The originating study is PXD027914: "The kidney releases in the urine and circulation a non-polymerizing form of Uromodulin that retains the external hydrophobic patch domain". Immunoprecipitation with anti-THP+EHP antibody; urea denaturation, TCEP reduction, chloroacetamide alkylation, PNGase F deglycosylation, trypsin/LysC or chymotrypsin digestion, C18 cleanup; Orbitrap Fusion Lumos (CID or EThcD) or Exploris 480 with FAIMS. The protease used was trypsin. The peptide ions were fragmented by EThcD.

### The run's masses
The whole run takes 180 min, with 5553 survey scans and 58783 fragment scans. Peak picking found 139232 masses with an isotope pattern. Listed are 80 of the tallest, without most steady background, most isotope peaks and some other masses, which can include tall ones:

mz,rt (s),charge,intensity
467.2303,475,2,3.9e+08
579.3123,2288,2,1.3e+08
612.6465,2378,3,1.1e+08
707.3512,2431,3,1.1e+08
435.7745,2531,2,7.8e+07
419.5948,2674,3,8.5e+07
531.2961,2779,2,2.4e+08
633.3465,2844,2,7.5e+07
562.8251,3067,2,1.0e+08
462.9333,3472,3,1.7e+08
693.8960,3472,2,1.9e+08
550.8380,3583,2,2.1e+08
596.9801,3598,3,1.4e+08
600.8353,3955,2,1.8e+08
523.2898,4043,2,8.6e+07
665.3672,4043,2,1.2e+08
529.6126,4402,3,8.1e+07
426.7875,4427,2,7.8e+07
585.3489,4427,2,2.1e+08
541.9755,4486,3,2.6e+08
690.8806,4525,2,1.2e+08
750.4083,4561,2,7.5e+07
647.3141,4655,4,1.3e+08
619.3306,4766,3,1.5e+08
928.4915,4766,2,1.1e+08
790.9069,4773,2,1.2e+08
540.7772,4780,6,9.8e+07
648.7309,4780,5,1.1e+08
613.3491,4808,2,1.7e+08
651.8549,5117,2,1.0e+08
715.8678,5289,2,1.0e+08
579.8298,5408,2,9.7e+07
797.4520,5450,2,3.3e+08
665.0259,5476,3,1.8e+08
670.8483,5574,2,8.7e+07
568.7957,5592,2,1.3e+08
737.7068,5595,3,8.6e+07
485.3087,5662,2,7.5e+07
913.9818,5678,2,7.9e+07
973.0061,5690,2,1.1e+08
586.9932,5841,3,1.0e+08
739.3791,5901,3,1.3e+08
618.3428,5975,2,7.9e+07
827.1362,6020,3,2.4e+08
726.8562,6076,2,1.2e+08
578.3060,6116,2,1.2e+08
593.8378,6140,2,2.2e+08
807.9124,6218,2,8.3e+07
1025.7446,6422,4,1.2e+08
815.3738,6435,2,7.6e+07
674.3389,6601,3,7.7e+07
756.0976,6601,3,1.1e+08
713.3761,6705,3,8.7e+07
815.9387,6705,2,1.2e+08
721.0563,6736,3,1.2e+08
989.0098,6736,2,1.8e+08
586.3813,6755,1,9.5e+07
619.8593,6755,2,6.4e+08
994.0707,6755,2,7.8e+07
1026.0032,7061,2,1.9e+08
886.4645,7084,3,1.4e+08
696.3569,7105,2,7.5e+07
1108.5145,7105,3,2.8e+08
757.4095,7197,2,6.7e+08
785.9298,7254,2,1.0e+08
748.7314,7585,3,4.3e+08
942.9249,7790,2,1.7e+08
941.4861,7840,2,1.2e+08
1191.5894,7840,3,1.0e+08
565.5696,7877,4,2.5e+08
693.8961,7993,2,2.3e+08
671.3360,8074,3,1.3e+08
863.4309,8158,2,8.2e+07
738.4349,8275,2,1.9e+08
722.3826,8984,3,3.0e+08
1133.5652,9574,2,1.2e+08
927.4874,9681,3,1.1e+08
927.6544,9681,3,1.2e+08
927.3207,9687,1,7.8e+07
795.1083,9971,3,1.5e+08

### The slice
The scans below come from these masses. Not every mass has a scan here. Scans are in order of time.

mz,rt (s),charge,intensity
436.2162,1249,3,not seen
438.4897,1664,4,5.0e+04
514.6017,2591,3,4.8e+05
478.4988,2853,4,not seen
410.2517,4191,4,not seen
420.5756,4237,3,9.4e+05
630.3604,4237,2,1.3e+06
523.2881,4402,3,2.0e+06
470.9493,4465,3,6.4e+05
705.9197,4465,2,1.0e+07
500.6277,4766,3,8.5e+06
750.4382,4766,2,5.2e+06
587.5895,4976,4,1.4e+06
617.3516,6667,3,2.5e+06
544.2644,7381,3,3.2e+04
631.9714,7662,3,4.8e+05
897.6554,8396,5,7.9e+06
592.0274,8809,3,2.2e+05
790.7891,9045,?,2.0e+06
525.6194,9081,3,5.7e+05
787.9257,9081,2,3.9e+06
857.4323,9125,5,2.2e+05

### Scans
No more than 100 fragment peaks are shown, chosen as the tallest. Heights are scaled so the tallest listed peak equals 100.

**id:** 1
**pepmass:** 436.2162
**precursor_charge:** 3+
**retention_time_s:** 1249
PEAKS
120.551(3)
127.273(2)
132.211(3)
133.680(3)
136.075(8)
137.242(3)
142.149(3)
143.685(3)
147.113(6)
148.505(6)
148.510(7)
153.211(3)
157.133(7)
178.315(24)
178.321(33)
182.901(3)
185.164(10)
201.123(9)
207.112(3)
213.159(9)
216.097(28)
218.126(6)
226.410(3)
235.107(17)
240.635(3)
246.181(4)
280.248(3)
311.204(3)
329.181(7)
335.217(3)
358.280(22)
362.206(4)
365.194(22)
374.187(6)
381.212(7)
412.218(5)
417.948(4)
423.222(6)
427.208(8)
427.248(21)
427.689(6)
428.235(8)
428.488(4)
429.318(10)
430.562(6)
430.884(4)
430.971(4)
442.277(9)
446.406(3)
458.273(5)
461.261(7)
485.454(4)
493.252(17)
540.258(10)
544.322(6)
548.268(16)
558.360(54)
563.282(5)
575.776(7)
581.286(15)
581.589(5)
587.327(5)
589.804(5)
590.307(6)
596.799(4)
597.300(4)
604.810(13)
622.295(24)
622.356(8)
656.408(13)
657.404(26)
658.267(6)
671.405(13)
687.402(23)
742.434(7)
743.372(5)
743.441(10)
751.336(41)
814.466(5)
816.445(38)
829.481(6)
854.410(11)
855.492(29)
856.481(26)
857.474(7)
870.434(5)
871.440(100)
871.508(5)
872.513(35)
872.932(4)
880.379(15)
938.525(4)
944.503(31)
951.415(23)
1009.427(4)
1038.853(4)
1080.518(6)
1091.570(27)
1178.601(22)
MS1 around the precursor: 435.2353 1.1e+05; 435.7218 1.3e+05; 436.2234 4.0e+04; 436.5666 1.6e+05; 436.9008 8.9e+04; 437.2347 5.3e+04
Matched peaks: -
Peptide call: no reliable match

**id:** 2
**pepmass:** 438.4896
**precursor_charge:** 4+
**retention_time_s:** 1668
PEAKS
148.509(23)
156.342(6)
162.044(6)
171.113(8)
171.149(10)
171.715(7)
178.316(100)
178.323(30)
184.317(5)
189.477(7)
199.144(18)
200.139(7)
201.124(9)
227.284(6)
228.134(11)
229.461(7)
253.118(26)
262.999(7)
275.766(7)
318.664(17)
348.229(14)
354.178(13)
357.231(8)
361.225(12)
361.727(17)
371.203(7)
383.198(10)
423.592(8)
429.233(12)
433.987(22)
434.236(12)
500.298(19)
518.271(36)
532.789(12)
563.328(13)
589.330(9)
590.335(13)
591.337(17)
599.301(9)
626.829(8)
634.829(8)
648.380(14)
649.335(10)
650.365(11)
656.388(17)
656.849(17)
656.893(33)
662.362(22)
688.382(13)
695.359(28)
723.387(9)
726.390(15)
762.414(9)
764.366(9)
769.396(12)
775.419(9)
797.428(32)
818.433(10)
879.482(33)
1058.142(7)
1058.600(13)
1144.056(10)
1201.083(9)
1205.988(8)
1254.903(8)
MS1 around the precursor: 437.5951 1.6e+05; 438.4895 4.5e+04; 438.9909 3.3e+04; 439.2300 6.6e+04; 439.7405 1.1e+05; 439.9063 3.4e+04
Matched peaks:
ion	m/z
a2	171.15
b2	199.14
z7²⁺	383.20
z4	429.23
precursor-H2O⁴⁺	433.99
precursor-NH3⁴⁺	434.24
c4	500.30
y14³⁺	518.27
z10²⁺	532.79
z12²⁺	626.83
c12²⁺	662.36
c6	688.38
z13²⁺	695.36
c13²⁺	726.39
c15²⁺	797.43
z15²⁺	818.43
z8+H	879.48
c10	1058.60
Peptide call: VVFHSTSVIAQHQAAR
Probability: 0.99

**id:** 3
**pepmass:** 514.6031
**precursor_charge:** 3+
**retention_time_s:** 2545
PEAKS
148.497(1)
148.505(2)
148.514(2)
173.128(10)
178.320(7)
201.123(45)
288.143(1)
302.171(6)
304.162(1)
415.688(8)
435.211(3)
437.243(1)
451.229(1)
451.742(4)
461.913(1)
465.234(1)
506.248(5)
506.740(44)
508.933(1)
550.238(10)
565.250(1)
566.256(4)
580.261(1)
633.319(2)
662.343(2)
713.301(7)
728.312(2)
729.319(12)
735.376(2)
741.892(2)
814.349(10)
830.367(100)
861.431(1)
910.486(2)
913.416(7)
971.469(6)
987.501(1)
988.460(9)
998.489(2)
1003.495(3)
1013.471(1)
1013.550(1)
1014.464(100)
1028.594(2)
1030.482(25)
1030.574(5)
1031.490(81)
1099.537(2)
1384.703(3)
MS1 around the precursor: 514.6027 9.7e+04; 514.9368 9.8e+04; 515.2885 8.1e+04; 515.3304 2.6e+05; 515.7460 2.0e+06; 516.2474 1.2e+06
Matched peaks:
ion	m/z
c3	304.16
y12³⁺	461.91
c6	633.32
c8	861.43
z8	910.49
c9	998.49
c10	1099.54
c13	1384.70
Peptide call: ASQEVTDLHTAITR
Probability: 0.90

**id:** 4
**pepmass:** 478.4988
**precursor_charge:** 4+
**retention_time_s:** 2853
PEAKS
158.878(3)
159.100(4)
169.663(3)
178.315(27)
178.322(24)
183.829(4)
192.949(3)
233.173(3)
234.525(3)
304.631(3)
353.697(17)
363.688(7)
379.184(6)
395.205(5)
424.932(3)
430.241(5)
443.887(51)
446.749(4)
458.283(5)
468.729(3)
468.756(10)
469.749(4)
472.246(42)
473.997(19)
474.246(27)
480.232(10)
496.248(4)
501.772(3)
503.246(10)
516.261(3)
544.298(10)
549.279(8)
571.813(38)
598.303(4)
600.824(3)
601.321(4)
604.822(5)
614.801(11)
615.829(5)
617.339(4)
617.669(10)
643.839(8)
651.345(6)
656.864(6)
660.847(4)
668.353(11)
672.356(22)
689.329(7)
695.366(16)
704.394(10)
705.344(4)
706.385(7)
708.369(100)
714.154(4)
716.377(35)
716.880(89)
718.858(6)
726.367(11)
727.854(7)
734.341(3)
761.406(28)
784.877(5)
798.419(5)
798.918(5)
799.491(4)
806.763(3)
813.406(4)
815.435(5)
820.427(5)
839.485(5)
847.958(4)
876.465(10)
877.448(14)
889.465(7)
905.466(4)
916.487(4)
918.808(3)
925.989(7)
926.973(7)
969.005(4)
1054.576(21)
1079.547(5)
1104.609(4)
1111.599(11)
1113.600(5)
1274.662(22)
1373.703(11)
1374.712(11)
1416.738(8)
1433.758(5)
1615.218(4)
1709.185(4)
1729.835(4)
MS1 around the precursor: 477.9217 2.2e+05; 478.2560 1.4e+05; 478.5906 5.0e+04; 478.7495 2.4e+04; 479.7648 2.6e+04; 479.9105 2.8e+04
Matched peaks:
ion	m/z
z1	159.10
y4	430.24
c4	458.28
precursor-H2O⁴⁺	474.00
precursor-NH3⁴⁺	474.25
z9²⁺	549.28
y10²⁺	614.80
c11²⁺	668.35
z6	705.34
z12²⁺	727.85
z13²⁺	784.88
b7	798.42
c7	815.44
c15²⁺	877.45
c8	916.49
c9	1079.55
Peptide call: GLRNELDTYKQYPTGR
Probability: 0.90

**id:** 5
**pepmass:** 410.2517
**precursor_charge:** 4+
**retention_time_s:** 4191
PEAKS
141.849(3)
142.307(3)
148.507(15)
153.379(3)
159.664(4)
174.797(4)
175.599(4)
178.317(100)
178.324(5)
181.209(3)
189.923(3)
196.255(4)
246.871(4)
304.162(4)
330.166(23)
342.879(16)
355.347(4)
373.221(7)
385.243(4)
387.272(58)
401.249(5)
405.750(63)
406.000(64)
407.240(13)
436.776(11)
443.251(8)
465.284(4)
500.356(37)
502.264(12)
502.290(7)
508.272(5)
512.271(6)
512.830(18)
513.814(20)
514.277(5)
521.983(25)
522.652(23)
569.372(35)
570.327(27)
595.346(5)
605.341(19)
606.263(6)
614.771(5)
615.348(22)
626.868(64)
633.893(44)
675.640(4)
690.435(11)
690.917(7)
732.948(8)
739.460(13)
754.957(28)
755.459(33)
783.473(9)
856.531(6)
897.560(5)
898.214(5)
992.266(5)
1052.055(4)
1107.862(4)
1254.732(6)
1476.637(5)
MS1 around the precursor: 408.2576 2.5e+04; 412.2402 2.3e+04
Matched peaks:
ion	m/z
y9³⁺	342.88
z3	373.22
c3	387.27
precursor-H2O⁴⁺	405.75
precursor-NH3⁴⁺	406.00
y7²⁺	436.78
y8²⁺	465.28
c4	500.36
z4	502.26
c9²⁺	512.83
y9²⁺	513.81
c10²⁺	569.37
z10²⁺	570.33
b5-NH3	595.35
z5	615.35
z11²⁺	626.87
c11²⁺	633.89
c12²⁺	690.44
z12²⁺	690.92
c13²⁺	754.96
c13²⁺ M+1	755.46
c7	783.47
z7	856.53
Peptide call: QLKLEPGLKLELEK
Probability: 0.99

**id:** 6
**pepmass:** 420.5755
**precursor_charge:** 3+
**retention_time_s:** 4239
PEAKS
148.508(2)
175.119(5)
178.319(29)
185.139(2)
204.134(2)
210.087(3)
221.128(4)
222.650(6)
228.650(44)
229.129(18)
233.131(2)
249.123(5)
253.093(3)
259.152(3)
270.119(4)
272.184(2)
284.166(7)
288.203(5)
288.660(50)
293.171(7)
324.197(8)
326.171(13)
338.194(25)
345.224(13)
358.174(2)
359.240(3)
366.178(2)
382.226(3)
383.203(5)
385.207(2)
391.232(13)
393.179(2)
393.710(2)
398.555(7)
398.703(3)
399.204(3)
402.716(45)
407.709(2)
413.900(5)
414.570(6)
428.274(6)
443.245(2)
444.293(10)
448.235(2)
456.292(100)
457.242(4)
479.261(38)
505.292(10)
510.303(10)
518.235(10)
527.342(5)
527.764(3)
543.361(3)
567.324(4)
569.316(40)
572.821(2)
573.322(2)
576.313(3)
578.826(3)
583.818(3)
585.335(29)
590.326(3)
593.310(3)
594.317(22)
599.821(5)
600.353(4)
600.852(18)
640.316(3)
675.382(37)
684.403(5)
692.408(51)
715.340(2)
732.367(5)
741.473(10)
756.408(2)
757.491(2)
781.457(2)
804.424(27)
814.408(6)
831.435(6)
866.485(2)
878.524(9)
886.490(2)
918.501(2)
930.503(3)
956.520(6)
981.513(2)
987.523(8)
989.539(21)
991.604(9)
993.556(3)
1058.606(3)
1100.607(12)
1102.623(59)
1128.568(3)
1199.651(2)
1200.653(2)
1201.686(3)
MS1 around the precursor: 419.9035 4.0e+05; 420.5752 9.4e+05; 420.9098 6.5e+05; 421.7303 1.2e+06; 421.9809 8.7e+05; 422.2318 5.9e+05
Matched peaks:
ion	m/z
y1	175.12
y4²⁺	228.65
b2	253.09
c2	270.12
z2	272.18
y5-H2O²⁺	284.17
y2	288.20
b5²⁺	288.66
y5²⁺	293.17
int. PVE	326.17
b6²⁺	338.19
y3	359.24
b3	366.18
y7-H2O²⁺	382.23
c3	383.20
y7²⁺	391.23
b7-H2O²⁺	393.71
b7²⁺	402.72
precursor-H2O³⁺	414.57
y4	456.29
b4	479.26
y5-H2O	567.32
z5	569.32
b5	576.31
y5	585.34
b6	675.38
y6	684.40
c6	692.41
y7	781.46
b7	804.42
z8	878.52
c8	918.50
c9	989.54
z9	991.60
c10	1102.62
Peptide call: HDLLPVEPALR
Probability: 0.99
Probable co-eluting peptide: TFDHLTVVGLR [z=3] - b2 249.12, y3 345.22, y4 444.29, y5 543.36, b6 715.34, y7 757.49, b7 814.41

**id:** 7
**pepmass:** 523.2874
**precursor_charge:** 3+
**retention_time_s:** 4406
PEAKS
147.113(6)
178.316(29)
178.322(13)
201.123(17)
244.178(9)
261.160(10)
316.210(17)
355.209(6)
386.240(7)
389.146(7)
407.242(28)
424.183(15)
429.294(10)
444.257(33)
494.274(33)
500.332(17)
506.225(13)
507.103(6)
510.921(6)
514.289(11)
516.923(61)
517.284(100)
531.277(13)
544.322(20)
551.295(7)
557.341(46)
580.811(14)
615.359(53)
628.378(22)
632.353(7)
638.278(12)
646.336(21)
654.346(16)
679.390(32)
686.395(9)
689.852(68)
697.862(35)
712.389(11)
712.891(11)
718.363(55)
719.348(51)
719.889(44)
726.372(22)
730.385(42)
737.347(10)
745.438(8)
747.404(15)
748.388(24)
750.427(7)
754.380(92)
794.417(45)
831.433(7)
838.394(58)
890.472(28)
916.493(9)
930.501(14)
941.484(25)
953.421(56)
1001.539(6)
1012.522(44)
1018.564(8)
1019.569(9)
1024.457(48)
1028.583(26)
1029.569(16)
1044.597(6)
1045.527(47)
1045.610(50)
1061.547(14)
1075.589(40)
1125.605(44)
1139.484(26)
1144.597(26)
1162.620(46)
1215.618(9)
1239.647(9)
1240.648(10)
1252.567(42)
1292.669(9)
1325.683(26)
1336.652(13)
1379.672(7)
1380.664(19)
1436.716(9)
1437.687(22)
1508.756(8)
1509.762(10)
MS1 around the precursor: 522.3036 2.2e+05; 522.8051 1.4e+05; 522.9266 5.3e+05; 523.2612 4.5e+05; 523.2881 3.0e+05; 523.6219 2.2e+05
Matched peaks:
ion	m/z
y1	147.11
z2	244.18
z3	407.24
c4	444.26
z4	494.27
precursor-H2O³⁺	517.28
z5	551.30
c5	557.34
c6	628.38
z6	679.39
z13²⁺	712.39
z13²⁺ M+1	712.89
c13²⁺	719.89
z7	794.42
c8	890.47
z8	941.48
b9	1001.54
z9	1012.52
c9	1018.56
c9 M+1	1019.57
c10	1075.59
z10	1125.61
c11	1162.62
z11	1239.65
z11 M+1	1240.65
c12	1325.68
Peptide call: QAINLAFDKGSYLK
Probability: 0.99

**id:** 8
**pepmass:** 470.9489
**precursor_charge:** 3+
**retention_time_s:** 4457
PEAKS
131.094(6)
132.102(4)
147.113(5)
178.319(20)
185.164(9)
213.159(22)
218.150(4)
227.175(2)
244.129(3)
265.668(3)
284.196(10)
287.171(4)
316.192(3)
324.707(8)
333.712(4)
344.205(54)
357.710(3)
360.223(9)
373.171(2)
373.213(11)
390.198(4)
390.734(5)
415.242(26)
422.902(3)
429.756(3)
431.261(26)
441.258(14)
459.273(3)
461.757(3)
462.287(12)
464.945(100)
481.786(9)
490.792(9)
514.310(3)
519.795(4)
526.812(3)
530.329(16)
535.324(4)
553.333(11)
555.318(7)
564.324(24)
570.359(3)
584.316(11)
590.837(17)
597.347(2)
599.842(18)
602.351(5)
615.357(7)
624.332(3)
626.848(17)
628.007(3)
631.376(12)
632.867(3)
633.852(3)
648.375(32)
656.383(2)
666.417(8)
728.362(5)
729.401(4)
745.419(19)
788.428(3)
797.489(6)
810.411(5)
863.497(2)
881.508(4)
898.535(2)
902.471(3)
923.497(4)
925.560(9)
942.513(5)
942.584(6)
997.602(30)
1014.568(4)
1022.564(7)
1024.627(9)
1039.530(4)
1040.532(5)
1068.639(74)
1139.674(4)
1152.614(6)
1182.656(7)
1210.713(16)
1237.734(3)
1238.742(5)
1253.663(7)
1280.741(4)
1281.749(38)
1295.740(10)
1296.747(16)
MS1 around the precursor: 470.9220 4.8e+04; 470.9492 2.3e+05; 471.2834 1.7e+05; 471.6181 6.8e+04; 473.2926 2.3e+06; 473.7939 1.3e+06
Matched peaks:
ion	m/z
z1	131.09
y1	147.11
a2	185.16
b2	213.16
y2	218.15
y6²⁺	265.67
b3	284.20
y7²⁺	316.19
z4	344.21
y4	360.22
y8²⁺	373.21
z5	415.24
y9²⁺	429.76
y5	431.26
precursor-H2O³⁺	464.95
z6	514.31
y6	530.33
b6-H2O	535.32
b6	553.33
y12-H2O²⁺	555.32
y12²⁺	564.32
c6	570.36
y13-H2O²⁺	590.84
y13²⁺	599.84
z7	615.36
y7	631.38
z14²⁺	648.38
y14²⁺	656.38
b7	666.42
z8	729.40
y8	745.42
c8	797.49
b9-H2O	863.50
b9	881.51
c9	898.54
c10	997.60
z11	1014.57
c11	1068.64
c12	1139.67
z13	1182.66
c13	1210.71
c14-H	1280.74
c14	1281.75
z14	1295.74
z14+H	1296.75
Peptide call: VLAPATLNTVAAAAK
Probability: 0.99

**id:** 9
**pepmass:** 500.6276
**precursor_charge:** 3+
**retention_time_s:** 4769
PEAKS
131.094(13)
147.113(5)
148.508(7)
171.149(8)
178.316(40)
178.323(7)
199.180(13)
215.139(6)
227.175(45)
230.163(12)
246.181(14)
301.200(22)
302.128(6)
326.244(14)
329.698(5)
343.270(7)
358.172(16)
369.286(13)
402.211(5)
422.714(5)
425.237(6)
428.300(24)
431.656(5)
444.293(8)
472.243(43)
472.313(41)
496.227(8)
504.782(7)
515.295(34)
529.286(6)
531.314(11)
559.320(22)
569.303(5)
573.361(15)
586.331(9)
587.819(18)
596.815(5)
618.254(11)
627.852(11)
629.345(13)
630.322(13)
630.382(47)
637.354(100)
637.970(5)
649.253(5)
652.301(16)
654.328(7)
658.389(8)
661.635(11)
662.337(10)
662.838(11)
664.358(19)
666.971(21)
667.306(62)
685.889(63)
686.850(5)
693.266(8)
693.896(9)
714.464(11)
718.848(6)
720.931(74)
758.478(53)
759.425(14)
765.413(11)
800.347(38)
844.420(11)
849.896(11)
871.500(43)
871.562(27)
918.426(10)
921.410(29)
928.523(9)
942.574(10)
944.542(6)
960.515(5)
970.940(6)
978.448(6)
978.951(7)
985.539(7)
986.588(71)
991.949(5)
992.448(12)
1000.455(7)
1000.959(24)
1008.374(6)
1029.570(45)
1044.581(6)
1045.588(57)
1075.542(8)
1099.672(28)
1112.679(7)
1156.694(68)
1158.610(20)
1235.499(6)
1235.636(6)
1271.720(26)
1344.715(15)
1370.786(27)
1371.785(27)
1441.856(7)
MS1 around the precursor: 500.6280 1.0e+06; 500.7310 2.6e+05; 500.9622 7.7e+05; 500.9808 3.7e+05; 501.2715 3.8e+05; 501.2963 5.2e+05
Matched peaks:
ion	m/z
z1	131.09
y1	147.11
a2	199.18
b2	227.18
z2	230.16
y2	246.18
b3	326.24
c3	343.27
z4	402.21
y12³⁺	425.24
c4	472.31
z5	515.30
y5	531.31
c5	573.36
y11²⁺	587.82
b12²⁺	627.85
z12²⁺	629.35
z6	630.32
c6	630.38
y12²⁺	637.35
y13²⁺	693.90
c7	758.48
y7	759.43
z8	871.50
c8	871.56
z9	928.52
y9	944.54
c9	986.59
z10	1029.57
y10	1045.59
c10	1099.67
c11	1156.69
z11	1158.61
c12	1271.72
c13	1370.79
c13 M+1	1371.79
Peptide call: LLVETGKLDLGDVK
Probability: 0.99

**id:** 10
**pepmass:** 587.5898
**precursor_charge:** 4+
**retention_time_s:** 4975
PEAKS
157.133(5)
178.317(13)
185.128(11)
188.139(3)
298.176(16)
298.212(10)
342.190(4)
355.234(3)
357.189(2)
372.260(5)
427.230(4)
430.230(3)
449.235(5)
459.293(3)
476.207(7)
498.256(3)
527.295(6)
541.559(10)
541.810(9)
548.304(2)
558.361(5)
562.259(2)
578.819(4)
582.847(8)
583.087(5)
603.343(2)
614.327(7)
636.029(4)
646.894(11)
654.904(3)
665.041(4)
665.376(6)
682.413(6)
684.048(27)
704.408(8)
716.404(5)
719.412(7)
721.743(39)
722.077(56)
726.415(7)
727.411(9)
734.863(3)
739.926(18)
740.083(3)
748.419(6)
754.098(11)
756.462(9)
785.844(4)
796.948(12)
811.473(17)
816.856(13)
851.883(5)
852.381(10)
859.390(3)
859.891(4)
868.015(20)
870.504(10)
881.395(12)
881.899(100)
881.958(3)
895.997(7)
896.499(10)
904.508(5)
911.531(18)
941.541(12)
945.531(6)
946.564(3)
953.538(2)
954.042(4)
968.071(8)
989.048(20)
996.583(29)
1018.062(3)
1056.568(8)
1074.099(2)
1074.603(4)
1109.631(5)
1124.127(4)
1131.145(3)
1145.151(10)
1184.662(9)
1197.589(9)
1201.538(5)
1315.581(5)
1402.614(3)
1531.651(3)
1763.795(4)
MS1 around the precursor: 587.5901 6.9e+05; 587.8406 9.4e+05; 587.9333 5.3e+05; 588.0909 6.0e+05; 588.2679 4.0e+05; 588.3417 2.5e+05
Matched peaks:
ion	m/z
a2	157.13
b2	185.13
int. VTP	298.18
b3	298.21
b4	355.23
z3	357.19
c4	372.26
y4	430.23
c5	459.29
z5	527.30
y21⁴⁺	541.56
y21⁴⁺ M+1	541.81
c6	558.36
precursor-H2O⁴⁺	583.09
z6	614.33
y18³⁺	636.03
y19³⁺	665.04
y19³⁺ M+1	665.38
y20³⁺	684.05
z21³⁺	716.40
c14²⁺	719.41
y21³⁺	721.74
y21³⁺ M+1	722.08
z7	727.41
z14²⁺	739.93
c22³⁺	740.08
z22³⁺	754.10
c8	756.46
z15²⁺	796.95
c16²⁺	811.47
c17²⁺	868.02
c9	870.50
z17²⁺	896.00
z17²⁺ M+1	896.50
z9	911.53
z18²⁺	945.53
y18²⁺	953.54
y18²⁺ M+1	954.04
c19²⁺	968.07
z19²⁺	989.05
c20²⁺	996.58
z21²⁺	1074.10
z21²⁺ M+1	1074.60
c22²⁺	1109.63
Peptide call: ALLGSVTPNPDKRAIALSIGEPK
Probability: 0.95

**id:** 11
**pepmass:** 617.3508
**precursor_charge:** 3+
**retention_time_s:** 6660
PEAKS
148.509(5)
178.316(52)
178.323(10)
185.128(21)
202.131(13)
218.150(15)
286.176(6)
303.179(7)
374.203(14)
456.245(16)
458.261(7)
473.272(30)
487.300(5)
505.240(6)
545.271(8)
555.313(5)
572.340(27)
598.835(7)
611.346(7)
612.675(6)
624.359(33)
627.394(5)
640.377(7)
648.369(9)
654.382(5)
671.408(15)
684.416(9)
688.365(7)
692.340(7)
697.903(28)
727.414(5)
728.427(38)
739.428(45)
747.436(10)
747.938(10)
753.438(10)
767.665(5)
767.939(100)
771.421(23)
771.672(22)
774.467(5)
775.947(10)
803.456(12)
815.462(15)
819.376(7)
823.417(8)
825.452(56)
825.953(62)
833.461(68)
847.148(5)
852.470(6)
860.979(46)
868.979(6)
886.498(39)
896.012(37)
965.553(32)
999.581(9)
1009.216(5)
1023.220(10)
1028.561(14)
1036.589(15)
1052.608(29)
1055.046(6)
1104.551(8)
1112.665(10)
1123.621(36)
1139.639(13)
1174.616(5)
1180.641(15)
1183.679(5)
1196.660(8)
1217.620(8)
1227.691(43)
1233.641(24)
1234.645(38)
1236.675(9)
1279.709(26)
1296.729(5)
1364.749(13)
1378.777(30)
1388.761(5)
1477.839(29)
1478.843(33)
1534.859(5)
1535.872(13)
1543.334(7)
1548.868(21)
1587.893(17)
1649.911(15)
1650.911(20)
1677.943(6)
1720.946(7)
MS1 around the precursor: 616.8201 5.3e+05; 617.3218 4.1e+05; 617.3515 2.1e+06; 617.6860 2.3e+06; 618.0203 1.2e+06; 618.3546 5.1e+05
Matched peaks:
ion	m/z
b2	185.13
z2	202.13
y2	218.15
int. IAT	286.18
z3	303.18
c4	374.20
b5	456.25
c5	473.27
z5	487.30
b6	555.31
c6	572.34
y12²⁺	598.84
precursor-H2O³⁺	611.35
z6	624.36
y6	640.38
y13²⁺	648.37
b7	654.38
c7	671.41
y14²⁺	697.90
c8	728.43
c15²⁺	739.43
y15²⁺	747.44
y15²⁺ M+1	747.94
z16²⁺	767.94
y16²⁺	775.95
c9	815.46
y17²⁺	833.46
z8	852.47
c18²⁺	860.98
y18²⁺	868.98
c10	886.50
z9	965.55
c11	999.58
z10	1036.59
y10	1052.61
c12	1112.67
z11	1123.62
y11	1139.64
z12	1180.64
y12	1196.66
c13	1227.69
z13	1279.71
c14	1364.75
z14	1378.78
c15	1477.84
c15 M+1	1478.84
z16	1534.86
z16+H	1535.87
c16	1548.87
c17	1649.91
z17+H	1650.91
c18	1720.95
Peptide call: LADGVVVGSALIDHIATAK
Probability: 0.99

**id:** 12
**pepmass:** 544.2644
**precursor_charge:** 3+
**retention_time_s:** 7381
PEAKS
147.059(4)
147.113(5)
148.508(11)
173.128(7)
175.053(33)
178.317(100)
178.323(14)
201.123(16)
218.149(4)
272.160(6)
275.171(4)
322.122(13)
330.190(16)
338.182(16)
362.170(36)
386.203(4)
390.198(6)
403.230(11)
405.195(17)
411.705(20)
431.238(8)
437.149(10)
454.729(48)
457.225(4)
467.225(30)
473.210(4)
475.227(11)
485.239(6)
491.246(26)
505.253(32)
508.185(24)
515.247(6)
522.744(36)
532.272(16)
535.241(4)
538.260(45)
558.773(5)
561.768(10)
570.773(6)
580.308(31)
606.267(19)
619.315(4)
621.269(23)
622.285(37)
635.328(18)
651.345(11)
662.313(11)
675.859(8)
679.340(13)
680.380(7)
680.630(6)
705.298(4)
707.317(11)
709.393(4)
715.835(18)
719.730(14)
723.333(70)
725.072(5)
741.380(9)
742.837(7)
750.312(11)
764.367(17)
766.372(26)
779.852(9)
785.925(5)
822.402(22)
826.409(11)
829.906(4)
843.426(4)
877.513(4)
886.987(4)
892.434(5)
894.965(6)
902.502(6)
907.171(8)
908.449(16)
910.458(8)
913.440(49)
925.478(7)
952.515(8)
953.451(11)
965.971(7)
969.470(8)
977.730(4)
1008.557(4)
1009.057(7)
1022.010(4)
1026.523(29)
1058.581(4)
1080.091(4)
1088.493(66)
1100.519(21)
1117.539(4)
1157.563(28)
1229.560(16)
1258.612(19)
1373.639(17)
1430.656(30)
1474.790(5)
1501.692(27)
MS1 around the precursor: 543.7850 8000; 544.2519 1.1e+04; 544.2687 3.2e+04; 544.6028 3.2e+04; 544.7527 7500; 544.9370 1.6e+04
Matched peaks:
ion	m/z
y1	147.11
a2	173.13
b2	201.12
y2	218.15
b3	272.16
y3	275.17
y7²⁺	362.17
b4	386.20
y4	390.20
c4	403.23
y8²⁺	411.71
z5	475.23
y9²⁺	485.24
y5	491.25
b5	515.25
c5	532.27
precursor-H2O³⁺	538.26
y10²⁺	558.77
z6	606.27
y6	622.29
b6	662.31
c6	679.34
z7	707.32
y13²⁺	715.84
y7	723.33
z14²⁺	764.37
y8	822.40
c7	826.41
b8	908.45
c8	925.48
z9	953.45
y9	969.47
c9	1026.52
z10	1100.52
c10	1157.56
z11	1229.56
c11	1258.61
c12	1373.64
y13	1430.66
c14	1501.69
Peptide call: SLANEFFVTMTDGAK
Probability: 0.99

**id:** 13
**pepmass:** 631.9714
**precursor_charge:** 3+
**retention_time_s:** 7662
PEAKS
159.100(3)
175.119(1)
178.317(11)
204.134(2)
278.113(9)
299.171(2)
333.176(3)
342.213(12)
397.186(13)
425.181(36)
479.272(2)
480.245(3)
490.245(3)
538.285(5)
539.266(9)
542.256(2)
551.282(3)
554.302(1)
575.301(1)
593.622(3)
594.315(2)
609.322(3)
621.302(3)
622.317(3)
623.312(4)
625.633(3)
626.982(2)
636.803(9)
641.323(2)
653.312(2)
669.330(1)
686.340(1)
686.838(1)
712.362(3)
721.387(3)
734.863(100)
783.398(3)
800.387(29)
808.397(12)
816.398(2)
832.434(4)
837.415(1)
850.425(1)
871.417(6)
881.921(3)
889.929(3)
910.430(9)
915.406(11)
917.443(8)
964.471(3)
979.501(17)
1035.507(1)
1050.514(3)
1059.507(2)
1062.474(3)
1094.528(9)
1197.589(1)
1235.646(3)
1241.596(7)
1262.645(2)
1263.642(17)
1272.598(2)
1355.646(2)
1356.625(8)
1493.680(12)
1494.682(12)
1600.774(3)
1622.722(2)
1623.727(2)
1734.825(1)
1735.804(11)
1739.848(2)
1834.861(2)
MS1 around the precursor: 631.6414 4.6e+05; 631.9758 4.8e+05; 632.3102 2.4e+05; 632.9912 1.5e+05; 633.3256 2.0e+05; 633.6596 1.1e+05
Matched peaks:
ion	m/z
z1	159.10
y1	175.12
b3	278.11
a4	397.19
b4	425.18
z4	538.29
y13³⁺	539.27
y4	554.30
y14³⁺	593.62
b6	621.30
precursor-H2O³⁺	625.63
y10²⁺	636.80
z5	653.31
y5	669.33
y11²⁺	686.34
y11²⁺ M+1	686.84
y12²⁺	734.86
z6	800.39
y13²⁺	808.40
y6	816.40
c8	832.43
z14²⁺	881.92
y14²⁺	889.93
z15²⁺	910.43
z7	915.41
c9	979.50
z8	1062.47
c10	1094.53
c11	1241.60
y10	1272.60
z11	1355.65
c12	1356.63
c13	1493.68
c13 M+1	1494.68
z13+H	1600.77
c14	1622.72
c14 M+1	1623.73
c15	1735.80
Peptide call: GGYFPVPPFDFDHEIR picked at isotope +1
Probability: 0.90

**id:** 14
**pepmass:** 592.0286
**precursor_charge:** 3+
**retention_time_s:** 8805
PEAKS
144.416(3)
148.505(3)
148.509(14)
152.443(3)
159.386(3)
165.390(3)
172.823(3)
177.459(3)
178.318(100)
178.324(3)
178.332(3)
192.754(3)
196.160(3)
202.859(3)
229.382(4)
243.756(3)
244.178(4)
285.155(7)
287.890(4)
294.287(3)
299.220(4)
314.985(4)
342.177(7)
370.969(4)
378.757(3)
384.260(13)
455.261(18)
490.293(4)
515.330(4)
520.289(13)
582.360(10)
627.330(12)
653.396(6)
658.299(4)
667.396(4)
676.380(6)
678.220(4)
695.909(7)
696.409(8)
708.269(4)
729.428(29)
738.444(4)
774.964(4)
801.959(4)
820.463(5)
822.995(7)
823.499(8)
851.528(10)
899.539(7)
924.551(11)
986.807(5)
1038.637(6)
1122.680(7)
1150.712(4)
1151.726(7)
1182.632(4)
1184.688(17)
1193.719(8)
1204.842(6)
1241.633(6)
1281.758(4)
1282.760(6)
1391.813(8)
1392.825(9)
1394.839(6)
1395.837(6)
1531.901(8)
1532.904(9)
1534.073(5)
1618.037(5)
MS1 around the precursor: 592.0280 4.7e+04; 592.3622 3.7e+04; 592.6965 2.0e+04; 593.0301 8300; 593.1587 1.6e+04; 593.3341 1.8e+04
Matched peaks:
ion	m/z
z2	244.18
c4	384.26
c6	582.36
c7	653.40
y13-NH3²⁺	695.91
z13²⁺	696.41
z6	738.44
c16²⁺	823.00
c16²⁺ M+1	823.50
z7	851.53
c10	924.55
z10	1122.68
c12	1150.71
z11	1193.72
c13	1281.76
c13 M+1	1282.76
z13	1391.81
z13+H	1392.83
c14	1394.84
c14 M+1	1395.84
c15	1531.90
c15 M+1	1532.90
Peptide call: IPGVTPAAISLLMIHLK
Probability: 0.99

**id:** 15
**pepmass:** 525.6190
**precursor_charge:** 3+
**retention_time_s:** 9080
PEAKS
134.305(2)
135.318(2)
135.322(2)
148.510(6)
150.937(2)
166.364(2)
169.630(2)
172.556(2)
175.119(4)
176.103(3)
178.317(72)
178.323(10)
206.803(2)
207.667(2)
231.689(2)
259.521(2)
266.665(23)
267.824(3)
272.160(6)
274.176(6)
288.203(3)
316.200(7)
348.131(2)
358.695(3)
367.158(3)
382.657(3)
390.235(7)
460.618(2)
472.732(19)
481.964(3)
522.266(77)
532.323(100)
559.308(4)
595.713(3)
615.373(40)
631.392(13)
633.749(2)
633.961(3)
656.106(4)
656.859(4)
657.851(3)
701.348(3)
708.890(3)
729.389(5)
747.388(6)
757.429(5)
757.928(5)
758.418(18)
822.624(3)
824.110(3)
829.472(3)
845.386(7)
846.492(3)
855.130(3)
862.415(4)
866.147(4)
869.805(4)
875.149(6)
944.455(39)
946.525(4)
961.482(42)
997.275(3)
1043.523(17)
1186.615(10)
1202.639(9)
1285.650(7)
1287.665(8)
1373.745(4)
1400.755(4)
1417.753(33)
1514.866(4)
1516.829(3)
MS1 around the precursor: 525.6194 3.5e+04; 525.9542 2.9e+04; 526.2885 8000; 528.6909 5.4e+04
Matched peaks:
ion	m/z
y1	175.12
c2	176.10
y4²⁺	266.67
b3	272.16
y2	288.20
y5²⁺	316.20
c4	390.24
y4	532.32
z5	615.37
y5	631.39
y12²⁺	708.89
z13²⁺	729.39
c7	747.39
z7	829.47
b8	845.39
c8	862.42
b9	944.46
c9	961.48
b10	1043.52
z10	1186.62
y10	1202.64
c13	1417.75
Peptide call: TGLTDIEDVVPFIR
Probability: 0.99

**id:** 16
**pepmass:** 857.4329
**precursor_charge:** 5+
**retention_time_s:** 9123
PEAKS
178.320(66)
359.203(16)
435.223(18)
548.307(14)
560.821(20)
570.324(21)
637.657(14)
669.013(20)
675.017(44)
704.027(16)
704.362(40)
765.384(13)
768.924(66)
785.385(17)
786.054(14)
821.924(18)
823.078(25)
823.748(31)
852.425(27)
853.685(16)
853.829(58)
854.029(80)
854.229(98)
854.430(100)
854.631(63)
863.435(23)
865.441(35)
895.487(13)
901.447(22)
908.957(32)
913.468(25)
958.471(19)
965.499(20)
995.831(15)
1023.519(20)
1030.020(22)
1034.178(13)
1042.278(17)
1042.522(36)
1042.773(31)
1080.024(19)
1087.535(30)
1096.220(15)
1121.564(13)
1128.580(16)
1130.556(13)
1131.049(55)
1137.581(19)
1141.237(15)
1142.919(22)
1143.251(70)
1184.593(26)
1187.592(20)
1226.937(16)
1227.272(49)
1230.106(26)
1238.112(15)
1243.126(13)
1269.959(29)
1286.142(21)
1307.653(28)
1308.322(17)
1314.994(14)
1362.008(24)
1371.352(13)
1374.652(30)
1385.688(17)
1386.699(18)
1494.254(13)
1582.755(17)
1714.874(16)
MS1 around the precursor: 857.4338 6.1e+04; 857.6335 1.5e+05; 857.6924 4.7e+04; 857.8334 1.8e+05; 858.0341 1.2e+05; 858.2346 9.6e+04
Matched peaks:
ion	m/z
c10²⁺	560.82
c5	570.32
b19³⁺	675.02
b20³⁺	704.03
b20³⁺ M+1	704.36
y13²⁺	765.38
c14²⁺	768.92
b22³⁺	785.39
y14²⁺	821.92
b23³⁺	823.08
precursor-H2O⁵⁺	853.83
precursor-NH3⁵⁺	854.03
precursor-NH3⁵⁺ M+1	854.23
precursor-NH3⁵⁺ M+2	854.43
precursor-NH3⁵⁺ M+3	854.63
z7	863.44
y15²⁺	865.44
c8	895.49
y16²⁺	908.96
c17²⁺	913.47
y17²⁺	965.50
y18²⁺	1030.02
c29³⁺	1034.18
c21²⁺	1121.56
z31³⁺	1130.56
y20²⁺	1131.05
c32³⁺	1141.24
y21²⁺	1187.59
c34³⁺	1226.94
c34³⁺ M+1	1227.27
z22²⁺	1230.11
y22²⁺	1238.11
c24²⁺	1286.14
z25²⁺	1374.65
z29²⁺	1582.76
z15+H	1714.87
Peptide call: TEPKPEPVKPAPTFDSSTLSDEISSLEAELAHEQQLYAK
Probability: 0.90

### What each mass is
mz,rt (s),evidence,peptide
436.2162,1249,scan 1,not assigned
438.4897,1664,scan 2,VVFHSTSVIAQHQAAR
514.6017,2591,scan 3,ASQEVTDLHTAITR
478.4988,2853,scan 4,GLRNELDTYKQYPTGR
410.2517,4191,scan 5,QLKLEPGLKLELEK
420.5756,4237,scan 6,HDLLPVEPALR
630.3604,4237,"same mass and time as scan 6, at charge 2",HDLLPVEPALR
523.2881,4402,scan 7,QAINLAFDKGSYLK
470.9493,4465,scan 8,VLAPATLNTVAAAAK
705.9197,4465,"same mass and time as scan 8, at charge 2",VLAPATLNTVAAAAK
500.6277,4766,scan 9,LLVETGKLDLGDVK
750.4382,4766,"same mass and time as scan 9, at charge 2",LLVETGKLDLGDVK
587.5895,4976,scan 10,ALLGSVTPNPDKRAIALSIGEPK
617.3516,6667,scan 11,LADGVVVGSALIDHIATAK
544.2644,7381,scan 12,SLANEFFVTMTDGAK
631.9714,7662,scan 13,GGYFPVPPFDFDHEIR picked at isotope +1
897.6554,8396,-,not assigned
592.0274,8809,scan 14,IPGVTPAAISLLMIHLK
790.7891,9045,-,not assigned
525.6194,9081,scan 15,TGLTDIEDVVPFIR
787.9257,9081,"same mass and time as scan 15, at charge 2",TGLTDIEDVVPFIR
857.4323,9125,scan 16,TEPKPEPVKPAPTFDSSTLSDEISSLEAELAHEQQLYAK